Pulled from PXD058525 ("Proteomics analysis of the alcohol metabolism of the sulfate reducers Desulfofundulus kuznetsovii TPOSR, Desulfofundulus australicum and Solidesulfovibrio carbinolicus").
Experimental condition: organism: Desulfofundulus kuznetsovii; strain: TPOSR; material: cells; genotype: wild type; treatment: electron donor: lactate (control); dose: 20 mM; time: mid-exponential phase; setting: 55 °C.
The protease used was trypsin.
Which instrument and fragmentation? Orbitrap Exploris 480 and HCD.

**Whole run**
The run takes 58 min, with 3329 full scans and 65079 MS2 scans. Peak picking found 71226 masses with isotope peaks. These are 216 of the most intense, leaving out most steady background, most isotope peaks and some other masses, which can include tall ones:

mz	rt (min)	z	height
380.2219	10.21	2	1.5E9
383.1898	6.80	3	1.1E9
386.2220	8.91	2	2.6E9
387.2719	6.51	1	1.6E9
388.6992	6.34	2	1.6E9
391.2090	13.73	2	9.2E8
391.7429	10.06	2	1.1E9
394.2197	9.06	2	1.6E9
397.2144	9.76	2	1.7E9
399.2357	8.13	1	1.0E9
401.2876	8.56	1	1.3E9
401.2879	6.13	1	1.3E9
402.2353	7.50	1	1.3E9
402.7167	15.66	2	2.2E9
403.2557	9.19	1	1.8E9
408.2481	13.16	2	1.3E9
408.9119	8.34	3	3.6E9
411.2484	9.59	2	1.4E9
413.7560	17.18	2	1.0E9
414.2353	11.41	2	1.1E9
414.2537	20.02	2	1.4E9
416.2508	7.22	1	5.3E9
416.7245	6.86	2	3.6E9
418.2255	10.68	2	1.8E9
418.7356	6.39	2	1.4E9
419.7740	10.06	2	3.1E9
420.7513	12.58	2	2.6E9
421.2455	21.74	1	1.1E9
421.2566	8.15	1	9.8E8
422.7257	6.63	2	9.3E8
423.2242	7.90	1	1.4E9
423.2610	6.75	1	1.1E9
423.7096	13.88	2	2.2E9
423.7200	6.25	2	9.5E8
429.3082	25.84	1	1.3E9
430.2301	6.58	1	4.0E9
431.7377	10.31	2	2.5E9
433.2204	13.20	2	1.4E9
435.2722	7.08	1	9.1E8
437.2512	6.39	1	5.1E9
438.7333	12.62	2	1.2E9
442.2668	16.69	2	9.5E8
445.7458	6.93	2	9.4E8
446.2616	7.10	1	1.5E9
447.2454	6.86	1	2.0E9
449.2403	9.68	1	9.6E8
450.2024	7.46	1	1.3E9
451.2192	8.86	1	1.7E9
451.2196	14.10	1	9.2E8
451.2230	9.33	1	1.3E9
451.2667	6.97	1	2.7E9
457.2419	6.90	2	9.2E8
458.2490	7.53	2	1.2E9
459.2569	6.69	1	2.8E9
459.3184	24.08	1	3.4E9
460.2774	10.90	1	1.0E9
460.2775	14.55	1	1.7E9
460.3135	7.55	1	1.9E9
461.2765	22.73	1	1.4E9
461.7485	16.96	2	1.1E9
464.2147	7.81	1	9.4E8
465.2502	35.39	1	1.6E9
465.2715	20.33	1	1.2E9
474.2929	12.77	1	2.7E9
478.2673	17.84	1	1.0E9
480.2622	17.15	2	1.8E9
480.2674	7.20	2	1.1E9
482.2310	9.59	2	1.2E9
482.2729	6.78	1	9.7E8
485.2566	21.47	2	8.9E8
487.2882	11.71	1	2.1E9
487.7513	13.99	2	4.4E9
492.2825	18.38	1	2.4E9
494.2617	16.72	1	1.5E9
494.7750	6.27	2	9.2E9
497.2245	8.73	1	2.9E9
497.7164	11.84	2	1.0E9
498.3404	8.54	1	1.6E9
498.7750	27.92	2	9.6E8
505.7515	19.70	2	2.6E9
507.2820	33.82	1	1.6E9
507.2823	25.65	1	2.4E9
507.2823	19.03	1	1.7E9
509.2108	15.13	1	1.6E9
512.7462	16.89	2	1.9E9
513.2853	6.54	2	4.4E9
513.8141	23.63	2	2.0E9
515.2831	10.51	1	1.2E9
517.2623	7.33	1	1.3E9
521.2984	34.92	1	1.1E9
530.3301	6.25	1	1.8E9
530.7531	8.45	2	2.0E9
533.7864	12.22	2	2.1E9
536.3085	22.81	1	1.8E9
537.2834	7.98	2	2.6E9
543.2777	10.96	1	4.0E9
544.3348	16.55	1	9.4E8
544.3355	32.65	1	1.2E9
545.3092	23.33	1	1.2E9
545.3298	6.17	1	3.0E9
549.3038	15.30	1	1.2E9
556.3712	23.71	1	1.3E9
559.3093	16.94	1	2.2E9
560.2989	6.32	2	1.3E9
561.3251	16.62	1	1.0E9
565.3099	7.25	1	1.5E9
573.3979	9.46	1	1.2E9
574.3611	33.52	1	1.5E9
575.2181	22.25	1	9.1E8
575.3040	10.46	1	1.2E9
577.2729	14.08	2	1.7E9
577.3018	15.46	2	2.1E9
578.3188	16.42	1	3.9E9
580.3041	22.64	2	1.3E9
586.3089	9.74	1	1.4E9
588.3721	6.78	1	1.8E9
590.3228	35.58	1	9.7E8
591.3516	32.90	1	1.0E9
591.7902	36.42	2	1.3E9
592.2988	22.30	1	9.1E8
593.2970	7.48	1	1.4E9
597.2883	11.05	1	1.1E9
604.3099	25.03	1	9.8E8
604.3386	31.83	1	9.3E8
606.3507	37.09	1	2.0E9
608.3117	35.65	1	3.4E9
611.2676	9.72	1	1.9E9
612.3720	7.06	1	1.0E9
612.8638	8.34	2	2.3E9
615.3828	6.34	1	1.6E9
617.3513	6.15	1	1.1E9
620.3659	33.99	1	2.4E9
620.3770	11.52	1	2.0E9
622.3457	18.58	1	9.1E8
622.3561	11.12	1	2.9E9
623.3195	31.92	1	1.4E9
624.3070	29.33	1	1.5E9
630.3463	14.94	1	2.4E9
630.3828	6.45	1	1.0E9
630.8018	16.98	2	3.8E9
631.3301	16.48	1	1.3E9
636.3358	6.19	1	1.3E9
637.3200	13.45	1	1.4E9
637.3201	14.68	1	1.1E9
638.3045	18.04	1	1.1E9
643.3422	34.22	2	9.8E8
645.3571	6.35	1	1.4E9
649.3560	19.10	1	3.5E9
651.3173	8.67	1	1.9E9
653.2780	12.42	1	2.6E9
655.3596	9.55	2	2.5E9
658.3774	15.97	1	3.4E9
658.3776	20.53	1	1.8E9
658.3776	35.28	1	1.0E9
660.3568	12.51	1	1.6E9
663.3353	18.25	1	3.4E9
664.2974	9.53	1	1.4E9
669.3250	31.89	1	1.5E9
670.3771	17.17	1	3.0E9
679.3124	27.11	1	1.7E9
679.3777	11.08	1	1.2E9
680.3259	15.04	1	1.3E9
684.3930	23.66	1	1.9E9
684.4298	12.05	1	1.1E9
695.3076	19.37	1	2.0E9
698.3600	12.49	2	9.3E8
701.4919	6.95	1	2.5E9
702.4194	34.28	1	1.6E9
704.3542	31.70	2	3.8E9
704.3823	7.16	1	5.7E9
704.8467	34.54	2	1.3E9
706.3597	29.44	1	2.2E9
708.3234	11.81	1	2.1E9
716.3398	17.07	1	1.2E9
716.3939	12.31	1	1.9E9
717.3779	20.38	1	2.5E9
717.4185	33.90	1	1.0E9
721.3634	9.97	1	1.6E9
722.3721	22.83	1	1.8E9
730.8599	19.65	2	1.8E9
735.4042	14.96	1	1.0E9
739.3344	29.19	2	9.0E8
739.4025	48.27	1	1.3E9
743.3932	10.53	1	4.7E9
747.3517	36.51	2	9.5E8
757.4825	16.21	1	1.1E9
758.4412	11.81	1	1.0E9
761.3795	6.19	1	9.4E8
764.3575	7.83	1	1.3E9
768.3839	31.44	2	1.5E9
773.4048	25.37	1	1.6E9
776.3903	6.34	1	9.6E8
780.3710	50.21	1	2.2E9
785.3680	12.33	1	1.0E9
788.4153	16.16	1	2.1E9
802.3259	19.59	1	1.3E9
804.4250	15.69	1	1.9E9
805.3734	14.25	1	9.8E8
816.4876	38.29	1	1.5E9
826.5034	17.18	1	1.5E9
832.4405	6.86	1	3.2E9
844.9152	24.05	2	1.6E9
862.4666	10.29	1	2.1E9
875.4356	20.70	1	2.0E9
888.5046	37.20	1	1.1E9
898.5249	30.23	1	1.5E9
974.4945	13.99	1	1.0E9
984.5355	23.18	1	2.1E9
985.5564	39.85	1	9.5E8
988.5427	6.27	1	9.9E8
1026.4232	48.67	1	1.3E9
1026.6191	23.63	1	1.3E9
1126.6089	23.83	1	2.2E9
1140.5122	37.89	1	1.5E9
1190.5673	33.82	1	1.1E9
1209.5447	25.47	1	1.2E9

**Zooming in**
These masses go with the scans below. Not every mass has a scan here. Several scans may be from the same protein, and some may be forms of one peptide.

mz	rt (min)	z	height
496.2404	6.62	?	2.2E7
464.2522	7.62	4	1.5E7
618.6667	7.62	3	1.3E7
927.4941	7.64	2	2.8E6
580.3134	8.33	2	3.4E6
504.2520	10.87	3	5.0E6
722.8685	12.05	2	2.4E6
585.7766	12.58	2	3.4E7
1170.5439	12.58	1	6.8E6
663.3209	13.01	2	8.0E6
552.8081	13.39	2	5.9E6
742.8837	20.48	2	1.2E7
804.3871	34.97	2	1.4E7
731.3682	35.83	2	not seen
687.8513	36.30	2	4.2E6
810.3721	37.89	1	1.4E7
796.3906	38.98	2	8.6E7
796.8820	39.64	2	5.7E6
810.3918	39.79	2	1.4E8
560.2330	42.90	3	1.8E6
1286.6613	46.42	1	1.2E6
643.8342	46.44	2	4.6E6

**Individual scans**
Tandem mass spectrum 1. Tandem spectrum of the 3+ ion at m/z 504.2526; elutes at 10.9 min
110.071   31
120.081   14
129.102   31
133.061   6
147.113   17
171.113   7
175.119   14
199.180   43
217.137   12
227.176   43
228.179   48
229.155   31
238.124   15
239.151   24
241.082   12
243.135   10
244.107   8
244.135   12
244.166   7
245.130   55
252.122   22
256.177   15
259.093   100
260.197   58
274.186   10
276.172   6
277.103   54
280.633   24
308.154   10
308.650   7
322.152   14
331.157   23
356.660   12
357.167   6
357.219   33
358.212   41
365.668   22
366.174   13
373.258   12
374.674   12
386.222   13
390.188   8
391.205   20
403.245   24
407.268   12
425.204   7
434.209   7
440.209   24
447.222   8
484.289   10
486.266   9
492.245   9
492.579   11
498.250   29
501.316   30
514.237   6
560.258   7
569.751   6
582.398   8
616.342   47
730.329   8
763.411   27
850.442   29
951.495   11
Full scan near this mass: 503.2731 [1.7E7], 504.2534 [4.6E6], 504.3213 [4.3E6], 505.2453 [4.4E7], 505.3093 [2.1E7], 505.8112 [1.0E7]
Interpreted peaks:
175.119	y1+ +R
274.186	y2+ +V
373.258	y3+ +V
501.316	y4+ +Q
616.342	y5+ +D
763.411	y6+ +F
850.442	y7+ +S
951.495	y8+ +T
366.174	b3+ +HLD
252.122	b4++ +H
560.258	b5+ +G
280.633	b5++
331.157	b6++ +T
374.674	b7++ +S
569.751	b10++ +FDQ
256.177	y2-H2O+
484.289	y4-NH3+
322.152	b6-H2O++
730.329	b7-H2O+
365.668	b7-H2O++
498.250	prec-H2O+++
110.071	H immonium
120.081	F immonium
Potential peptides:
1. HLDHGTSFDQVVR, 99%
Protein: Fructose-bisphosphate aldolase, class II (SAMN02745219_02846, A0A1M6KCB1, Desulfofundulus thermosubterraneus)

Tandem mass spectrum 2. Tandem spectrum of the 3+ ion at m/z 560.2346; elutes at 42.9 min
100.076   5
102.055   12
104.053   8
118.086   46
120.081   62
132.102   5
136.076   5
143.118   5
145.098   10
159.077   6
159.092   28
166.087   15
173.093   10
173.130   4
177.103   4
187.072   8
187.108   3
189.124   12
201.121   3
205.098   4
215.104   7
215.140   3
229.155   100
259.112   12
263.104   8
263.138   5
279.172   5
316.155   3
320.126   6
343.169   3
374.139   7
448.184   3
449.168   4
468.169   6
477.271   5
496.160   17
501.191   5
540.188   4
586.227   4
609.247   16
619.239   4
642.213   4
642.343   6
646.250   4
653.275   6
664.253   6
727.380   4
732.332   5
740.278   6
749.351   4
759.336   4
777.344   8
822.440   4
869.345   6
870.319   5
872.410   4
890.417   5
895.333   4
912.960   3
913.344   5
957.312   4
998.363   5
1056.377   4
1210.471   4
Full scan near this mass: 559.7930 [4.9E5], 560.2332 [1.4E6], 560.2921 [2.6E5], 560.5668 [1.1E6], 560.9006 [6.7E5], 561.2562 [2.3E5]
Interpreted peaks: nothing assigned
Potential peptides: unidentified

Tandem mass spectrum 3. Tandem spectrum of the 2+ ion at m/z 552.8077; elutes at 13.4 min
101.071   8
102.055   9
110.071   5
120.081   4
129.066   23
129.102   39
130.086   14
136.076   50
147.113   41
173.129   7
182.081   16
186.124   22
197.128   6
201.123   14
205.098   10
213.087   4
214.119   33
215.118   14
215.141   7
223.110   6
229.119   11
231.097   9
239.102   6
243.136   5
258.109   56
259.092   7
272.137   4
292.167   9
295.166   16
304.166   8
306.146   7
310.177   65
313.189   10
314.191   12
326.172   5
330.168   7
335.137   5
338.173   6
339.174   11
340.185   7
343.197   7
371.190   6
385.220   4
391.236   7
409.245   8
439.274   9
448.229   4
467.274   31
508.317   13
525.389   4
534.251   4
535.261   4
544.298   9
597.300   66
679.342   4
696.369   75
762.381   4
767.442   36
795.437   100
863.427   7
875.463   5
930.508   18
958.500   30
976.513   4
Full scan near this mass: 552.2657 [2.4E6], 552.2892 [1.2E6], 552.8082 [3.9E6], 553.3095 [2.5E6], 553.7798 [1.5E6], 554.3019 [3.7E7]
Interpreted peaks:
147.113	y1+ +K
310.177	y2+ +Y
409.245	y3+ +V
508.317	y4+ +V
272.137	b2+ +RD
385.220	b3+ +L
597.300	b5+ +PD
696.369	b6+ +V
795.437	b7+ +V
958.500	b8+ +Y
129.102	y1-H2O+
130.086	y1-NH3+
292.167	y2-H2O+
391.236	y3-H2O+
679.342	b6-NH3+
767.442	a7+
930.508	a8+
544.298	prec-NH3++
201.123	int. DL-CO
213.087	int. PD
229.119	int. DL
326.172	int. DLP
136.076	Y immonium
Potential peptides:
1. RDLPDVVYK, 95%
Protein: Protein translocase subunit SecA (secA, A0A1M6BYY3, Desulfofundulus thermosubterraneus)

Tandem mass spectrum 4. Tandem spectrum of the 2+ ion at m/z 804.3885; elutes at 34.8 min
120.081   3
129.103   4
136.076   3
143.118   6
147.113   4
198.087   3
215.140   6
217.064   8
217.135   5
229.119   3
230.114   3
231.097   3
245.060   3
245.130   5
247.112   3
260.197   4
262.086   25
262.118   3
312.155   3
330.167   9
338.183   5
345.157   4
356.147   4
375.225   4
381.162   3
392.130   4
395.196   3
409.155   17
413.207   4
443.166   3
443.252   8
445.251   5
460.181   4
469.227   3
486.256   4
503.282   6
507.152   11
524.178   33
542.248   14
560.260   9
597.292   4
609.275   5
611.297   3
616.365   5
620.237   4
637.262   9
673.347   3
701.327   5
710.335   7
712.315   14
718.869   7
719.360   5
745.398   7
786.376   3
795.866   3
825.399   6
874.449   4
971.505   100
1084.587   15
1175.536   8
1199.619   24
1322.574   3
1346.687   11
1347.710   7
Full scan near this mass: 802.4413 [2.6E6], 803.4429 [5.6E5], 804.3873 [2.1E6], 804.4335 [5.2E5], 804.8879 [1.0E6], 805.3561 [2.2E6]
Interpreted peaks:
147.113	y1+ +K
260.197	y2+ +I
375.225	y3+ +D
503.282	y4+ +Q
616.365	y5+ +L
874.449	y7+ +EE
971.505	y8+ +P
486.256	y8++
1084.587	y9+ +L
1199.619	y10+ +D
1346.687	y11+ +F
262.086	b2+ +M[+15.9949]N
409.155	b3+ +F
524.178	b4+ +D
637.262	b5+ +L
129.103	y1-H2O+
198.087	b2-CH4SO+
245.060	b2-NH3+
345.157	b3-CH4SO+
392.130	b3-NH3+
460.181	b4-CH4SO+
507.152	b4-NH3+
620.237	b5-NH3+
381.162	a3+
609.275	a5+
795.866	prec-NH3++
229.119	int. DL
262.118	int. NF
356.147	int. PEE
469.227	int. LPEE
597.292	int. PEELQ
712.315	int. PEELQD
120.081	F immonium
Potential peptides:
1. M[+15.9949]NFDLPEELQDIK, 99%
Protein: a variant or close relative of Glutaryl-CoA dehydrogenase (Non-decarboxylating) (SAMN02745219_00003, A0A1M6A4N6, Desulfofundulus thermosubterraneus)

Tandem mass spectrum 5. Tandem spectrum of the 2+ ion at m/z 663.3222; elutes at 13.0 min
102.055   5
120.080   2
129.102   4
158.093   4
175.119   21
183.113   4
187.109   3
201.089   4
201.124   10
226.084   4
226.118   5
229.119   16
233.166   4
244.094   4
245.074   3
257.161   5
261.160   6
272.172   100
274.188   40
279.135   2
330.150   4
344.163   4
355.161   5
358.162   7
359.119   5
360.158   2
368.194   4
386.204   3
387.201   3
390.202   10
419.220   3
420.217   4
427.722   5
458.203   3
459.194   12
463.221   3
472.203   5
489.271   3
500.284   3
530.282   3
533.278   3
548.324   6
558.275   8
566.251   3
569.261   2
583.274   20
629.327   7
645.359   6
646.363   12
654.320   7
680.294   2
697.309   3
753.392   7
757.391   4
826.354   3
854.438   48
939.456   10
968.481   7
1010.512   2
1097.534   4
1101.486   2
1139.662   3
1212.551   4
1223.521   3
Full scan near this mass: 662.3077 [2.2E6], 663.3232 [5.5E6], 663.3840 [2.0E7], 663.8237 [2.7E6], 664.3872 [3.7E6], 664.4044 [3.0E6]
Interpreted peaks:
175.119	y1+ +R
272.172	y2+ +P
387.201	y3+ +D
500.284	y4+ +I
629.327	y5+ +E
757.391	y6+ +Q
854.438	y7+ +P
427.722	y7++
968.481	y8+ +N
1097.534	y9+ +E
1212.551	y10+ +D
229.119	b2+ +LD
358.162	b3+ +E
472.203	b4+ +N
569.261	b5+ +P
697.309	b6+ +Q
826.354	b7+ +E
158.093	y1-NH3+
680.294	b6-NH3+
201.124	a2+
654.320	prec-H2O++
226.084	int. EN-H2O
226.118	int. PQ
244.094	int. EN
355.161	int. PQE
359.119	int. DEN
583.274	int. PQEID
102.055	E immonium
Potential peptides:
1. LDENPQEIDPR, 99%
Protein: Fructose-bisphosphate aldolase, class II (SAMN02745219_02846, A0A1M6KCB1, Desulfofundulus thermosubterraneus)

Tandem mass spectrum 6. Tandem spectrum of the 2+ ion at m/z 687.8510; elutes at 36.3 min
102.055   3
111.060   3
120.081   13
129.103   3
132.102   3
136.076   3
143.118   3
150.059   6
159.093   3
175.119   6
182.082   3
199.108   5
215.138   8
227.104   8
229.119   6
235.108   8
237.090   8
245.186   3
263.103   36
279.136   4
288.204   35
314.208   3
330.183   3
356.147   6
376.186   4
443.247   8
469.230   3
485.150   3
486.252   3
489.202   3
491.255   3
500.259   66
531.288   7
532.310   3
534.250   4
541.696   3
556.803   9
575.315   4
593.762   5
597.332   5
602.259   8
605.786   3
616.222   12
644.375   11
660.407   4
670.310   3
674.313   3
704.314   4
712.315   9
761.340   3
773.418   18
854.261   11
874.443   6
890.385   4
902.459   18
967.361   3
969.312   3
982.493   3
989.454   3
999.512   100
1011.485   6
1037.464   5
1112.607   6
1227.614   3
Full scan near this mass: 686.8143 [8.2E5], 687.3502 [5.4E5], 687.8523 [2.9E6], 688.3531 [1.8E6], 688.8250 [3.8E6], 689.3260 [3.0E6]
Interpreted peaks:
175.119	y1+ +R
288.204	y2+ +I
531.288	y4+ +QD
644.375	y5+ +L
773.418	y6+ +E
902.459	y7+ +E
999.512	y8+ +P
500.259	y8++
1112.607	y9+ +L
556.803	y9++
1227.614	y10+ +D
263.103	b2+ +FD
376.186	b3+ +L
982.493	y8-NH3+
491.255	y8-H2O++
235.108	a2+
199.108	int. PE-CO
227.104	int. PE
229.119	int. DL
356.147	int. PEE
469.230	int. LPEE
712.315	int. PEELQD
102.055	E immonium
120.081	F immonium
Potential peptides:
1. FDLPEELQDIR, 99%
Protein: Glutaryl-CoA dehydrogenase (Non-decarboxylating) (SAMN02745219_00003, A0A1M6A4N6, Desulfofundulus thermosubterraneus)

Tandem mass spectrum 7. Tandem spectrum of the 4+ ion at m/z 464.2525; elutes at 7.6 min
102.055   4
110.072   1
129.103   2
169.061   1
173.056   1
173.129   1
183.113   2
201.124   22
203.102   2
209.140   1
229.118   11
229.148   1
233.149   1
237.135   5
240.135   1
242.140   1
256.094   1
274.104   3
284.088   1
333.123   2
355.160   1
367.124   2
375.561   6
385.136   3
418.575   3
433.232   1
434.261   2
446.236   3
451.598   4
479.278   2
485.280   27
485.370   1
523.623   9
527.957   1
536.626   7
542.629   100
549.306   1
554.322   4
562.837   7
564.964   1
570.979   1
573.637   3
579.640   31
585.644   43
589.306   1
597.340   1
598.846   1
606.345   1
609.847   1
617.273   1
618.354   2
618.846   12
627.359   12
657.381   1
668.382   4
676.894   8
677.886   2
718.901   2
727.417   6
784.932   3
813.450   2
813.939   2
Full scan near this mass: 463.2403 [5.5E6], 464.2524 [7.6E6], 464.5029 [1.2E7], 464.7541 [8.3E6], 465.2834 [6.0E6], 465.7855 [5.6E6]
Interpreted peaks:
657.381	y6+
434.261	y8++ +PI
562.837	y10++ +TR
375.561	y10+++
627.359	y11++ +E
418.575	y11+++
676.894	y12++ +V
451.598	y12+++
727.417	y13++ +T
485.280	y13+++
784.932	y14++ +D
523.623	y14+++
542.629	y15+++ +G
585.644	y16+++ +E
229.118	b2+ +VE
554.322	y10-NH3++
618.354	y11-H2O++
618.846	y11-NH3++
668.382	y12-NH3++
718.901	y13-NH3++
201.124	a2+
173.056	int. GD
256.094	int. GDT-H2O
274.104	int. GDT
102.055	E immonium
Potential peptides:
1. VEGDTVETRPIAGTRPR, 99%
Protein: Anthranilate synthase component 1 (SAMN02745219_02008, A0A1M6HGA7, Desulfofundulus thermosubterraneus)

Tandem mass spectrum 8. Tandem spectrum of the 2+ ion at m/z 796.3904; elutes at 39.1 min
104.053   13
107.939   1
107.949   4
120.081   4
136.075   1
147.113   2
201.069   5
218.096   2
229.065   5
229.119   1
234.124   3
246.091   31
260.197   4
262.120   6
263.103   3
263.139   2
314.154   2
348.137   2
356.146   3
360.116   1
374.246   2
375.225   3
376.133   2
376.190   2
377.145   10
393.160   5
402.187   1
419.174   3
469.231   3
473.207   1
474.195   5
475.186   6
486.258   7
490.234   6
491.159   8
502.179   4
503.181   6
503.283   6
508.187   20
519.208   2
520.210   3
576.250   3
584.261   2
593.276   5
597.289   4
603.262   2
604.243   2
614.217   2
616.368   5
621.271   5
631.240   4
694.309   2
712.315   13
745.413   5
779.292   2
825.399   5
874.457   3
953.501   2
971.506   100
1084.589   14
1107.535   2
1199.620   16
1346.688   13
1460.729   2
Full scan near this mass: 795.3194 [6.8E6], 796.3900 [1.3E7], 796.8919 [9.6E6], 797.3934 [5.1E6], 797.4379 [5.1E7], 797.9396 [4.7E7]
Against scan 4, this peptide measures about 16.00 Da lighter. The peaks in common include that scan's y4+, y5+, y7+, y8+, y8++, y9+, y10+ and y11+. Moved by the same mass: that scan's b2+ to 246.091, b3+ to 393.160, b4+ to 508.187, b5+ to 621.271.
Interpreted peaks:
147.113	y1+ +K
260.197	y2+ +I
375.225	y3+ +D
503.283	y4+ +Q
616.368	y5+ +L
745.413	y6+ +E
874.457	y7+ +E
971.506	y8+ +P
486.258	y8++
1084.589	y9+ +L
1199.620	y10+ +D
1346.688	y11+ +F
1460.729	y12+ +N
246.091	b2+ +MN
393.160	b3+ +F
508.187	b4+ +D
621.271	b5+ +L
953.501	y8-H2O+
229.065	b2-NH3+
376.133	b3-NH3+
491.159	b4-NH3+
603.262	b5-H2O+
604.243	b5-NH3+
218.096	a2+
593.276	a5+
229.119	int. DL
234.124	int. NF-CO
262.120	int. NF
263.103	int. FD
356.146	int. PEE
376.190	int. FDL
377.145	int. NFD
469.231	int. LPEE
490.234	int. NFDL
597.289	int. PEELQ
712.315	int. PEELQD
104.053	M immonium
120.081	F immonium
Potential peptides:
1. MNFDLPEELQDIK, 99%
Protein: a variant or close relative of Glutaryl-CoA dehydrogenase (Non-decarboxylating) (SAMN02745219_00003, A0A1M6A4N6, Desulfofundulus thermosubterraneus)

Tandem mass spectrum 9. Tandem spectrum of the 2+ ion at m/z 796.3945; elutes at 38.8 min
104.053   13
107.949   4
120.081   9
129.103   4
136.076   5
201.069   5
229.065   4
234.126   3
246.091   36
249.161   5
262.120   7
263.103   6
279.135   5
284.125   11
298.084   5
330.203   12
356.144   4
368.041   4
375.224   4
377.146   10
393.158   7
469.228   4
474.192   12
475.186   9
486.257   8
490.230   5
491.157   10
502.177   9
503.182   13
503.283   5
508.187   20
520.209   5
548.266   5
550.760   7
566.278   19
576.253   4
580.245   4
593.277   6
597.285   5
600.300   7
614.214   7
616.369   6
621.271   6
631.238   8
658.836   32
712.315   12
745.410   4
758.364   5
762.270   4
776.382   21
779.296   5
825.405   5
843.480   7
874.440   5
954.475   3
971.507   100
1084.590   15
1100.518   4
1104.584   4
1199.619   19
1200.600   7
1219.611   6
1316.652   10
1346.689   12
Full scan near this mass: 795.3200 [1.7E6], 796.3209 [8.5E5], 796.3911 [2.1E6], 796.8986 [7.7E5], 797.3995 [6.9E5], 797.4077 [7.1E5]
The same precursor as scan 8 and at about the same time. Shared peaks include scan 8's y4+, y5+, y6+, y8+, y8++, y9+, y10+ and y11+.
Interpreted peaks:
375.224	y3+ +DIK
503.283	y4+ +Q
616.369	y5+ +L
745.410	y6+ +E
971.507	y8+ +PE
486.257	y8++
1084.590	y9+ +L
1199.619	y10+ +D
1346.689	y11+ +F
246.091	b2+ +MN
393.158	b3+ +F
508.187	b4+ +D
621.271	b5+ +L
129.103	y1-H2O+
954.475	y8-NH3+
229.065	b2-NH3+
491.157	b4-NH3+
593.277	a5+
234.126	int. NF-CO
262.120	int. NF
263.103	int. FD
356.144	int. PEE
377.146	int. NFD
469.228	int. LPEE
490.230	int. NFDL
597.285	int. PEELQ
712.315	int. PEELQD
104.053	M immonium
120.081	F immonium
Potential peptides:
1. MNFDLPEELQDIK, 90%
Protein: a variant or close relative of Glutaryl-CoA dehydrogenase (Non-decarboxylating) (SAMN02745219_00003, A0A1M6A4N6, Desulfofundulus thermosubterraneus)

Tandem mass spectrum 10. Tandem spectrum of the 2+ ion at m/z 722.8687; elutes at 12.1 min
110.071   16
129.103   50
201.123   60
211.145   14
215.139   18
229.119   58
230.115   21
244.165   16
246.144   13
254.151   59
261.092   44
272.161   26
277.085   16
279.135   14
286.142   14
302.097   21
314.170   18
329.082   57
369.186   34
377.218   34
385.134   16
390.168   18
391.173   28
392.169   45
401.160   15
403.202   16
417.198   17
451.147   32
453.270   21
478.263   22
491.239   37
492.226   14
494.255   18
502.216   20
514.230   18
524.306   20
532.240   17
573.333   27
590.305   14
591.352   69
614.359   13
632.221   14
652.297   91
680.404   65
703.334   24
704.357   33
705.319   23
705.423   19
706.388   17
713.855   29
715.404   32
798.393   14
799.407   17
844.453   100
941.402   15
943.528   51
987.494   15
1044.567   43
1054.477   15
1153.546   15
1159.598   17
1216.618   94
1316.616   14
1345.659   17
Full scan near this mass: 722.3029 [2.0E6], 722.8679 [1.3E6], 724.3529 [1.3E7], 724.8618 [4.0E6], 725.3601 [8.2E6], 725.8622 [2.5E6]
Interpreted peaks:
614.359	y6+
715.404	y7+ +T
844.453	y8+ +E
943.528	y9+ +V
1044.567	y10+ +T
1159.598	y11+ +D
1216.618	y12+ +G
1345.659	y13+ +E
229.119	b2+ +VE
286.142	b3+ +G
401.160	b4+ +D
502.216	b5+ +T
230.115	y3-H2O+
590.305	b11-H2O++
201.123	a2+
713.855	prec-H2O++
302.097	int. EGD
Potential peptides:
1. VEGDTVETRPIAGT, 98%
Protein: Anthranilate synthase component 1 (SAMN02745219_02008, A0A1M6HGA7, Desulfofundulus thermosubterraneus)

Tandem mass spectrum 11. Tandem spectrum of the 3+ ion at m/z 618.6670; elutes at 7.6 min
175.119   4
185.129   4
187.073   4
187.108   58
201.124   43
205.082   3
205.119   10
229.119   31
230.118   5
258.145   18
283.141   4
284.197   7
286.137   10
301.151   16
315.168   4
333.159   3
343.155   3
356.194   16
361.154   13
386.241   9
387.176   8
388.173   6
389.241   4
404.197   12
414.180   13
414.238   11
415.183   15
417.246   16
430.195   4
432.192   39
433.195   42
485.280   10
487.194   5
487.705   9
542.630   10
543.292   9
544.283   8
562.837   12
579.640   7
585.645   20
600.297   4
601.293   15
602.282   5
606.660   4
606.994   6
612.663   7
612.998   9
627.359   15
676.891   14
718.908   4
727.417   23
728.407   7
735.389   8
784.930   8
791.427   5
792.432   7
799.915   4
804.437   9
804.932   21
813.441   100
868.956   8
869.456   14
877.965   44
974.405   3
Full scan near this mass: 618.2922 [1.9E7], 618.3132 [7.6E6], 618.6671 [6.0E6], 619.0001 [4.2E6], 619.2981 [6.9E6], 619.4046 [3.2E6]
Same neutral mass as scan 7, in a different charge state and at about the same time. The peaks in common include that scan's b2+, y10++, y11++, y12++, y13++, y14++, y15+++ and y16+++.
Interpreted peaks:
175.119	y1+ +R
562.837	y10++
627.359	y11++ +E
676.891	y12++ +V
727.417	y13++ +T
784.930	y14++ +D
813.441	y15++ +G
542.630	y15+++
877.965	y16++ +E
585.645	y16+++
229.119	b2+ +VE
286.137	b3+ +G
718.908	y13-NH3++
804.437	y15-H2O++
804.932	y15-NH3++
868.956	y16-H2O++
869.456	y16-NH3++
201.124	a2+
258.145	a3+
612.663	prec-H2O+++
185.129	int. IA
187.073	int. EG
612.998	prec-H2O+++ isotope
Potential peptides:
1. VEGDTVETRPIAGTRPR, 99%
Protein: Anthranilate synthase component 1 (SAMN02745219_02008, A0A1M6HGA7, Desulfofundulus thermosubterraneus)

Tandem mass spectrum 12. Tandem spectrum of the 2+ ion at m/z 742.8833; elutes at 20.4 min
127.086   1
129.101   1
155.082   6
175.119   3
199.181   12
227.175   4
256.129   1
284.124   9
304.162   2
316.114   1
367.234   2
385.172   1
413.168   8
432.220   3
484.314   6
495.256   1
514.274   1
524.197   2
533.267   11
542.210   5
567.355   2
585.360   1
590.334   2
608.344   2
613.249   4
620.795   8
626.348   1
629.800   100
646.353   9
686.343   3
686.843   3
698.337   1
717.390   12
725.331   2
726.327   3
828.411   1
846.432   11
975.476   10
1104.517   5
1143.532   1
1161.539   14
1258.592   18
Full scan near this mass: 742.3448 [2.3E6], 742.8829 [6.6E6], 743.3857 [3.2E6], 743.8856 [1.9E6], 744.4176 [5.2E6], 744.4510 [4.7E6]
Interpreted peaks:
175.119	y1+ +R
304.162	y2+ +E
432.220	y3+ +Q
533.267	y4+ +T
646.353	y5+ +L
717.390	y6+ +A
846.432	y7+ +E
975.476	y8+ +E
1104.517	y9+ +E
1161.539	y10+ +G
1258.592	y11+ +P
629.800	y11++
686.343	y12++ +L
227.175	b2+ +LL
1143.532	y10-H2O+
620.795	y11-H2O++
199.181	a2+
127.086	int. PG-CO
155.082	int. PG
284.124	int. PGE
316.114	int. GEE
413.168	int. PGEE
542.210	int. PGEEE
613.249	int. PGEEEA
686.843	y12++ isotope
Potential peptides:
1. LLPGEEEALTQER, 99%
Protein: DNA repair protein RecN (SAMN02745219_02221, A0A1M6I6M8, Desulfofundulus thermosubterraneus)

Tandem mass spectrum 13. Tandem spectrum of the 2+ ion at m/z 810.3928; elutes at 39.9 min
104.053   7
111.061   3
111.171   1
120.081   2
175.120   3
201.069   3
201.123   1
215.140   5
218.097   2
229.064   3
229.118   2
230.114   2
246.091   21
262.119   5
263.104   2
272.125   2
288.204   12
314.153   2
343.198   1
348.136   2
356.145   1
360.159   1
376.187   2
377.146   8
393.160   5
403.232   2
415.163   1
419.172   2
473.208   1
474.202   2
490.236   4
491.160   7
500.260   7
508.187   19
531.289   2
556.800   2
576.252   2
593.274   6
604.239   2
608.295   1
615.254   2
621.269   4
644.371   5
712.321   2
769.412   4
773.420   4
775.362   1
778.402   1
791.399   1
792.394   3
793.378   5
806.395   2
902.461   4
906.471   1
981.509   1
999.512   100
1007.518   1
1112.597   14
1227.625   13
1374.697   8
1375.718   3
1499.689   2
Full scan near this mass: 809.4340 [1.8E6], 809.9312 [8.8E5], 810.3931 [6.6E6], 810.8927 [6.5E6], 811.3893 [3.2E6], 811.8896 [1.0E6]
Against scan 6, the neutral mass is about 245.08 Da heavier. Shared peaks include scan 6's y5+, y6+, y7+, y8+, y8++, y9+, y9++ and y10+. Moved by the same mass: scan 6's b2+ to 508.187 (b4+ here), b3+ to 621.269 (b5+ here).
Interpreted peaks:
175.120	y1+ +R
288.204	y2+ +I
403.232	y3+ +D
531.289	y4+ +Q
644.371	y5+ +L
773.420	y6+ +E
902.461	y7+ +E
999.512	y8+ +P
500.260	y8++
1112.597	y9+ +L
556.800	y9++
1227.625	y10+ +D
1374.697	y11+ +F
246.091	b2+ +MN
393.160	b3+ +F
508.187	b4+ +D
621.269	b5+ +L
981.509	y8-H2O+
229.064	b2-NH3+
491.160	b4-NH3+
604.239	b5-NH3+
218.097	a2+
593.274	a5+
201.123	int. DL-CO
229.118	int. DL
262.119	int. NF
263.104	int. FD
356.145	int. PEE
376.187	int. FDL
377.146	int. NFD
712.321	int. PEELQD
104.053	M immonium
120.081	F immonium
Potential peptides:
1. MNFDLPEELQDIR, 99%
Protein: Glutaryl-CoA dehydrogenase (Non-decarboxylating) (SAMN02745219_00003, A0A1M6A4N6, Desulfofundulus thermosubterraneus)

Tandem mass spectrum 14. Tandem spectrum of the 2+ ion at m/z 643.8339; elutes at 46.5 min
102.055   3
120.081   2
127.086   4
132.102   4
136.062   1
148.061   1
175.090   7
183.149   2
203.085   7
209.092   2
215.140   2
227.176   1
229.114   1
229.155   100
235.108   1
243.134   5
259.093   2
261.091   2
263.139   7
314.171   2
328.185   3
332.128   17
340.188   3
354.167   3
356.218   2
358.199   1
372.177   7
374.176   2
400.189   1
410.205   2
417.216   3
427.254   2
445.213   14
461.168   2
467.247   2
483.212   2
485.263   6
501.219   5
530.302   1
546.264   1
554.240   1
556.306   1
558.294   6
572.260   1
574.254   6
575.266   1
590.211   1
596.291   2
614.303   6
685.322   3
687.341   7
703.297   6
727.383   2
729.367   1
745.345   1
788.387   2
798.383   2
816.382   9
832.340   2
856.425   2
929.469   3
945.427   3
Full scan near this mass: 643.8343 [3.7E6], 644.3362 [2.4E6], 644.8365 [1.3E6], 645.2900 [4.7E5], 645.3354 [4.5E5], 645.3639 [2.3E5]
Interpreted peaks:
132.102	y1+ +L
229.155	y2+ +P
358.199	y3+ +E
729.367	y6+ +EEL
203.085	b2+ +AM
332.128	b3+ +E
445.213	b4+ +I
558.294	b5+ +I
687.341	b6+ +E
816.382	b7+ +E
929.469	b8+ +L
340.188	y3-H2O+
175.090	a2+
417.216	a4+
530.302	a5+
788.387	a7+
215.140	int. EI-CO
227.176	int. II
243.134	int. EI
259.093	int. EE
261.091	int. ME
354.167	int. IEE-H2O
356.218	int. EII
372.177	int. IEE
374.176	int. MEI
485.263	int. EIIE
501.219	int. EELE
102.055	E immonium
Potential peptides:
1. AMEIIEELEPL, 99%
Protein: Anthranilate synthase component 1 (SAMN02745219_02008, A0A1M6HGA7, Desulfofundulus thermosubterraneus)

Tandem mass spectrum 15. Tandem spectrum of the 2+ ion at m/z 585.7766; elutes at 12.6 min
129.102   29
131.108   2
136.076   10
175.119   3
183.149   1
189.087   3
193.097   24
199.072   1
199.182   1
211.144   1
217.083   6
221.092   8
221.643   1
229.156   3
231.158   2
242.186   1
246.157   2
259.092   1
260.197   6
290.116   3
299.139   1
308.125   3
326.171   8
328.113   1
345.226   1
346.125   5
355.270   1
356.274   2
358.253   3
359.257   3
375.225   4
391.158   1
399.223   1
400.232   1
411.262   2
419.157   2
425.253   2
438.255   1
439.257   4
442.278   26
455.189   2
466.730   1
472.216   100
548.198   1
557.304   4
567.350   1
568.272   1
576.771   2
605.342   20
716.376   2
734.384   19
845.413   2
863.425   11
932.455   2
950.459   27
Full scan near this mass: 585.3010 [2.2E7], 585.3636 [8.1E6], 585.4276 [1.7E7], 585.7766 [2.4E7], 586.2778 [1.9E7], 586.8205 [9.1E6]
Interpreted peaks:
175.119	y1+ +R
246.157	y2+ +A
345.226	y3+ +V
442.278	y4+ +P
605.342	y5+ +Y
734.384	y6+ +E
863.425	y7+ +E
950.459	y8+ +S
221.092	b2+ +GY
308.125	b3+ +S
425.253	y4-NH3+
716.376	y6-H2O+
845.413	y7-H2O+
932.455	y8-H2O+
466.730	y8-H2O++
290.116	b3-H2O+
419.157	b4-H2O+
548.198	b5-H2O+
193.097	a2+
576.771	prec-H2O++
189.087	int. SE-CO
199.072	int. SE-H2O
217.083	int. SE
259.092	int. EE
328.113	int. SEE-H2O
346.125	int. SEE
136.076	Y immonium
Potential peptides:
1. GYSEEYPVAR, 99%
Protein: Glutaryl-CoA dehydrogenase (Non-decarboxylating) (SAMN02745219_00003, A0A1M6A4N6, Desulfofundulus thermosubterraneus)

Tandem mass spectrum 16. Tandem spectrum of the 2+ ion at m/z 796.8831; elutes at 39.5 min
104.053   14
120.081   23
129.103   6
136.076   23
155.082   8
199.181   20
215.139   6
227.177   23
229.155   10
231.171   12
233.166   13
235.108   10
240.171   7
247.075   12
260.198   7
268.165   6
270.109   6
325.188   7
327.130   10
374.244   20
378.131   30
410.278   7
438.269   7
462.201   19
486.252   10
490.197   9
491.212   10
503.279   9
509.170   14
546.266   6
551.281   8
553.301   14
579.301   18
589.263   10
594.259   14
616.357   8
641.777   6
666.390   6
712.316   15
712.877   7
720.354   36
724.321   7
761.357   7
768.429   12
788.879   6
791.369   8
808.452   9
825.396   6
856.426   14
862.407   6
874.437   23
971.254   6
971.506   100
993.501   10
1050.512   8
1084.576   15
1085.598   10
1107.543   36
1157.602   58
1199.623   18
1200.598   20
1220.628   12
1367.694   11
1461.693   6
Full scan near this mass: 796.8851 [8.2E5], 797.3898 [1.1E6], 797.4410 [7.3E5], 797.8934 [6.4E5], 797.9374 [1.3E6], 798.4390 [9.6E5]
Relative to scan 9, the neutral mass is about 0.98 Da heavier. The peaks in common include scan 9's y4+, y5+, y8+, y8++, y9+ and y10+. Shifted by that mass: that scan's b2+ to 247.075, b4+ to 509.170.
Interpreted peaks:
260.198	y2+ +IK
503.279	y4+ +QD
616.357	y5+ +L
874.437	y7+ +EE
971.506	y8+ +P
486.252	y8++
1084.576	y9+ +L
1199.623	y10+ +D
1461.693	y12+ +N[+0.9840]F
247.075	b2+ +MN[+0.9840]
509.170	b4+ +FD
129.103	y1-H2O+
856.426	y7-H2O+
491.212	int. N[+0.9840]FDL
104.053	M immonium
120.081	F immonium
Potential peptides:
1. MN[+0.9840]FDLPEELQDIK, 99%
Protein: a variant or close relative of Glutaryl-CoA dehydrogenase (Non-decarboxylating) (SAMN02745219_00003, A0A1M6A4N6, Desulfofundulus thermosubterraneus)

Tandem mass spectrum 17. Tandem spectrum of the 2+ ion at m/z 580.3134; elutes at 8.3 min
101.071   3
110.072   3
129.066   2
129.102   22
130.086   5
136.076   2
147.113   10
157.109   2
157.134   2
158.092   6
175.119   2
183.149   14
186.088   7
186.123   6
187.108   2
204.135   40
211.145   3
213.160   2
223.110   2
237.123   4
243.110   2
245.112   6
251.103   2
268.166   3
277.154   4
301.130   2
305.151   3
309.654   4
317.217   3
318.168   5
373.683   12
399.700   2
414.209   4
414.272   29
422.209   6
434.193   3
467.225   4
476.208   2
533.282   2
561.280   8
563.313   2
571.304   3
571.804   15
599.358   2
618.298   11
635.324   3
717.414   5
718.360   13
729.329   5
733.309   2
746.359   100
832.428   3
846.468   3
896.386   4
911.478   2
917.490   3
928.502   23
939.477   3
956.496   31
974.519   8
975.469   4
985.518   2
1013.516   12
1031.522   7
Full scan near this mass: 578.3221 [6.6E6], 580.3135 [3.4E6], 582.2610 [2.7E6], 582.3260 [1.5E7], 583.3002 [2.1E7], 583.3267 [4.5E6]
Interpreted peaks:
147.113	y1+ +K
204.135	y2+ +G
317.217	y3+ +I
414.272	y4+ +P
599.358	y6+ +GQ
414.209	b3+ +REQ
561.280	b4+ +F
618.298	b5+ +G
309.654	b5++
746.359	b6+ +Q
373.683	b6++
422.209	b7++ +P
956.496	b8+ +I
1013.516	b9+ +G
129.102	y1-H2O+
130.086	y1-NH3+
186.123	y2-H2O+
187.108	y2-NH3+
985.518	y9-H2O+
729.329	b6-NH3+
939.477	b8-NH3+
533.282	a4+
718.360	a6+
928.502	a8+
571.304	prec-H2O++
571.804	prec-NH3++
158.092	int. GQ-CO
183.149	int. PI-CO
186.088	int. GQ
211.145	int. PI
268.166	int. PIG
101.071	Q immonium
Potential peptides:
1. REQFGQPIGK, 99%
Protein: Glutaryl-CoA dehydrogenase (Non-decarboxylating) (SAMN02745219_00003, A0A1M6A4N6, Desulfofundulus thermosubterraneus)

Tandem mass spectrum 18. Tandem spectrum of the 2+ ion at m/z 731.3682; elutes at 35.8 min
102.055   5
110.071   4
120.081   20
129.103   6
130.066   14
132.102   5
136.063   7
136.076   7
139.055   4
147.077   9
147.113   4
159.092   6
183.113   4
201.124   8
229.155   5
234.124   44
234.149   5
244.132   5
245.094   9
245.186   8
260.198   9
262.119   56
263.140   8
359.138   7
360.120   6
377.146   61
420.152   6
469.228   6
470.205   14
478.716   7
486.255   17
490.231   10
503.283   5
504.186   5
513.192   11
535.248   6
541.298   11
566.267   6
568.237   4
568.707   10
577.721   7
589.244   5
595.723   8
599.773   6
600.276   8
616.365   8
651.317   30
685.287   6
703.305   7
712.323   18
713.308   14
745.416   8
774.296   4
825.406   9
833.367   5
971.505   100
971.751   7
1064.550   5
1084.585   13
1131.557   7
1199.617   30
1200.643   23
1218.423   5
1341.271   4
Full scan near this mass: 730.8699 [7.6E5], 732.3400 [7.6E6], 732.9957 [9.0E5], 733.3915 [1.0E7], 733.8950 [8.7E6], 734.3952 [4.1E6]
Interpreted peaks:
147.113	y1+ +K
260.198	y2+ +I
503.283	y4+ +QD
616.365	y5+ +L
745.416	y6+ +E
971.505	y8+ +PE
486.255	y8++
1084.585	y9+ +L
1199.617	y10+ +D
262.119	b2+ +NF
377.146	b3+ +D
490.231	b4+ +L
129.103	y1-H2O+
245.094	b2-NH3+
359.138	b3-H2O+
360.120	b3-NH3+
234.124	a2+
469.228	int. LPEE
102.055	E immonium
120.081	F immonium
Potential peptides:
1. NFDLPEELQDIK selected as M+1, 99%
Protein: a variant or close relative of Glutaryl-CoA dehydrogenase (Non-decarboxylating) (SAMN02745219_00003, A0A1M6A4N6, Desulfofundulus thermosubterraneus)

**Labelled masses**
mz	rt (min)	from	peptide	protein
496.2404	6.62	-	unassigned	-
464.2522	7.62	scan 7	VEGDTVETRPIAGTRPR	Anthranilate synthase component 1 (A0A1M6HGA7)
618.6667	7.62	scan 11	VEGDTVETRPIAGTRPR	Anthranilate synthase component 1 (A0A1M6HGA7)
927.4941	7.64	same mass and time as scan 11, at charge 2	VEGDTVETRPIAGTRPR	Anthranilate synthase component 1 (A0A1M6HGA7)
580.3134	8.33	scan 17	REQFGQPIGK	Glutaryl-CoA dehydrogenase (Non-decarboxylating) (A0A1M6A4N6)
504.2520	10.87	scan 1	HLDHGTSFDQVVR	Fructose-bisphosphate aldolase, class II (A0A1M6KCB1)
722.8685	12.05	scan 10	VEGDTVETRPIAGT	Anthranilate synthase component 1 (A0A1M6HGA7)
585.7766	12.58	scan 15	GYSEEYPVAR	Glutaryl-CoA dehydrogenase (Non-decarboxylating) (A0A1M6A4N6)
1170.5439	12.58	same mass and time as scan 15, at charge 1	GYSEEYPVAR	Glutaryl-CoA dehydrogenase (Non-decarboxylating) (A0A1M6A4N6)
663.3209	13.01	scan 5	LDENPQEIDPR	Fructose-bisphosphate aldolase, class II (A0A1M6KCB1)
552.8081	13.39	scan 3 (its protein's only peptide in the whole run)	RDLPDVVYK	secA (rests on one peptide)
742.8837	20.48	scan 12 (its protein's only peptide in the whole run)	LLPGEEEALTQER	DNA repair protein RecN (A0A1M6I6M8) (rests on one peptide)
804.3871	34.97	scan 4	M[+15.9949]NFDLPEELQDIK	a variant or close relative of Glutaryl-CoA dehydrogenase (Non-decarboxylating) (A0A1M6A4N6)
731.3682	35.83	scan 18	NFDLPEELQDIK selected as M+1	a variant or close relative of Glutaryl-CoA dehydrogenase (Non-decarboxylating) (A0A1M6A4N6)
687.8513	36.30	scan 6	FDLPEELQDIR	Glutaryl-CoA dehydrogenase (Non-decarboxylating) (A0A1M6A4N6)
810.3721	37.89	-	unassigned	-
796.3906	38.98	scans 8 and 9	MNFDLPEELQDIK	a variant or close relative of Glutaryl-CoA dehydrogenase (Non-decarboxylating) (A0A1M6A4N6)
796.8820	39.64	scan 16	MN[+0.9840]FDLPEELQDIK	a variant or close relative of Glutaryl-CoA dehydrogenase (Non-decarboxylating) (A0A1M6A4N6)
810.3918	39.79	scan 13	MNFDLPEELQDIR	Glutaryl-CoA dehydrogenase (Non-decarboxylating) (A0A1M6A4N6)
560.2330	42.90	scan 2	unassigned	-
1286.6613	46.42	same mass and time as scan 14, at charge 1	AMEIIEELEPL	Anthranilate synthase component 1 (A0A1M6HGA7)
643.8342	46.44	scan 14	AMEIIEELEPL	Anthranilate synthase component 1 (A0A1M6HGA7)

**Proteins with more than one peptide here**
- Scans 1 and 5: 2 peptides of Fructose-bisphosphate aldolase, class II (SAMN02745219_02846, A0A1M6KCB1, Desulfofundulus thermosubterraneus). These scans cover residues 80-92 and 247-257 of its 286 residues.
- Scans 4, 6, 8, 9, 13, 15, 16, 17 and 18: 6 peptides of Glutaryl-CoA dehydrogenase (Non-decarboxylating) (SAMN02745219_00003, A0A1M6A4N6, Desulfofundulus thermosubterraneus) or of its close relatives.
- Scans 7, 10, 11 and 14: 3 peptides of Anthranilate synthase component 1 (SAMN02745219_02008, A0A1M6HGA7, Desulfofundulus thermosubterraneus). These scans cover residues 356-372 and 468-478 of its 550 residues.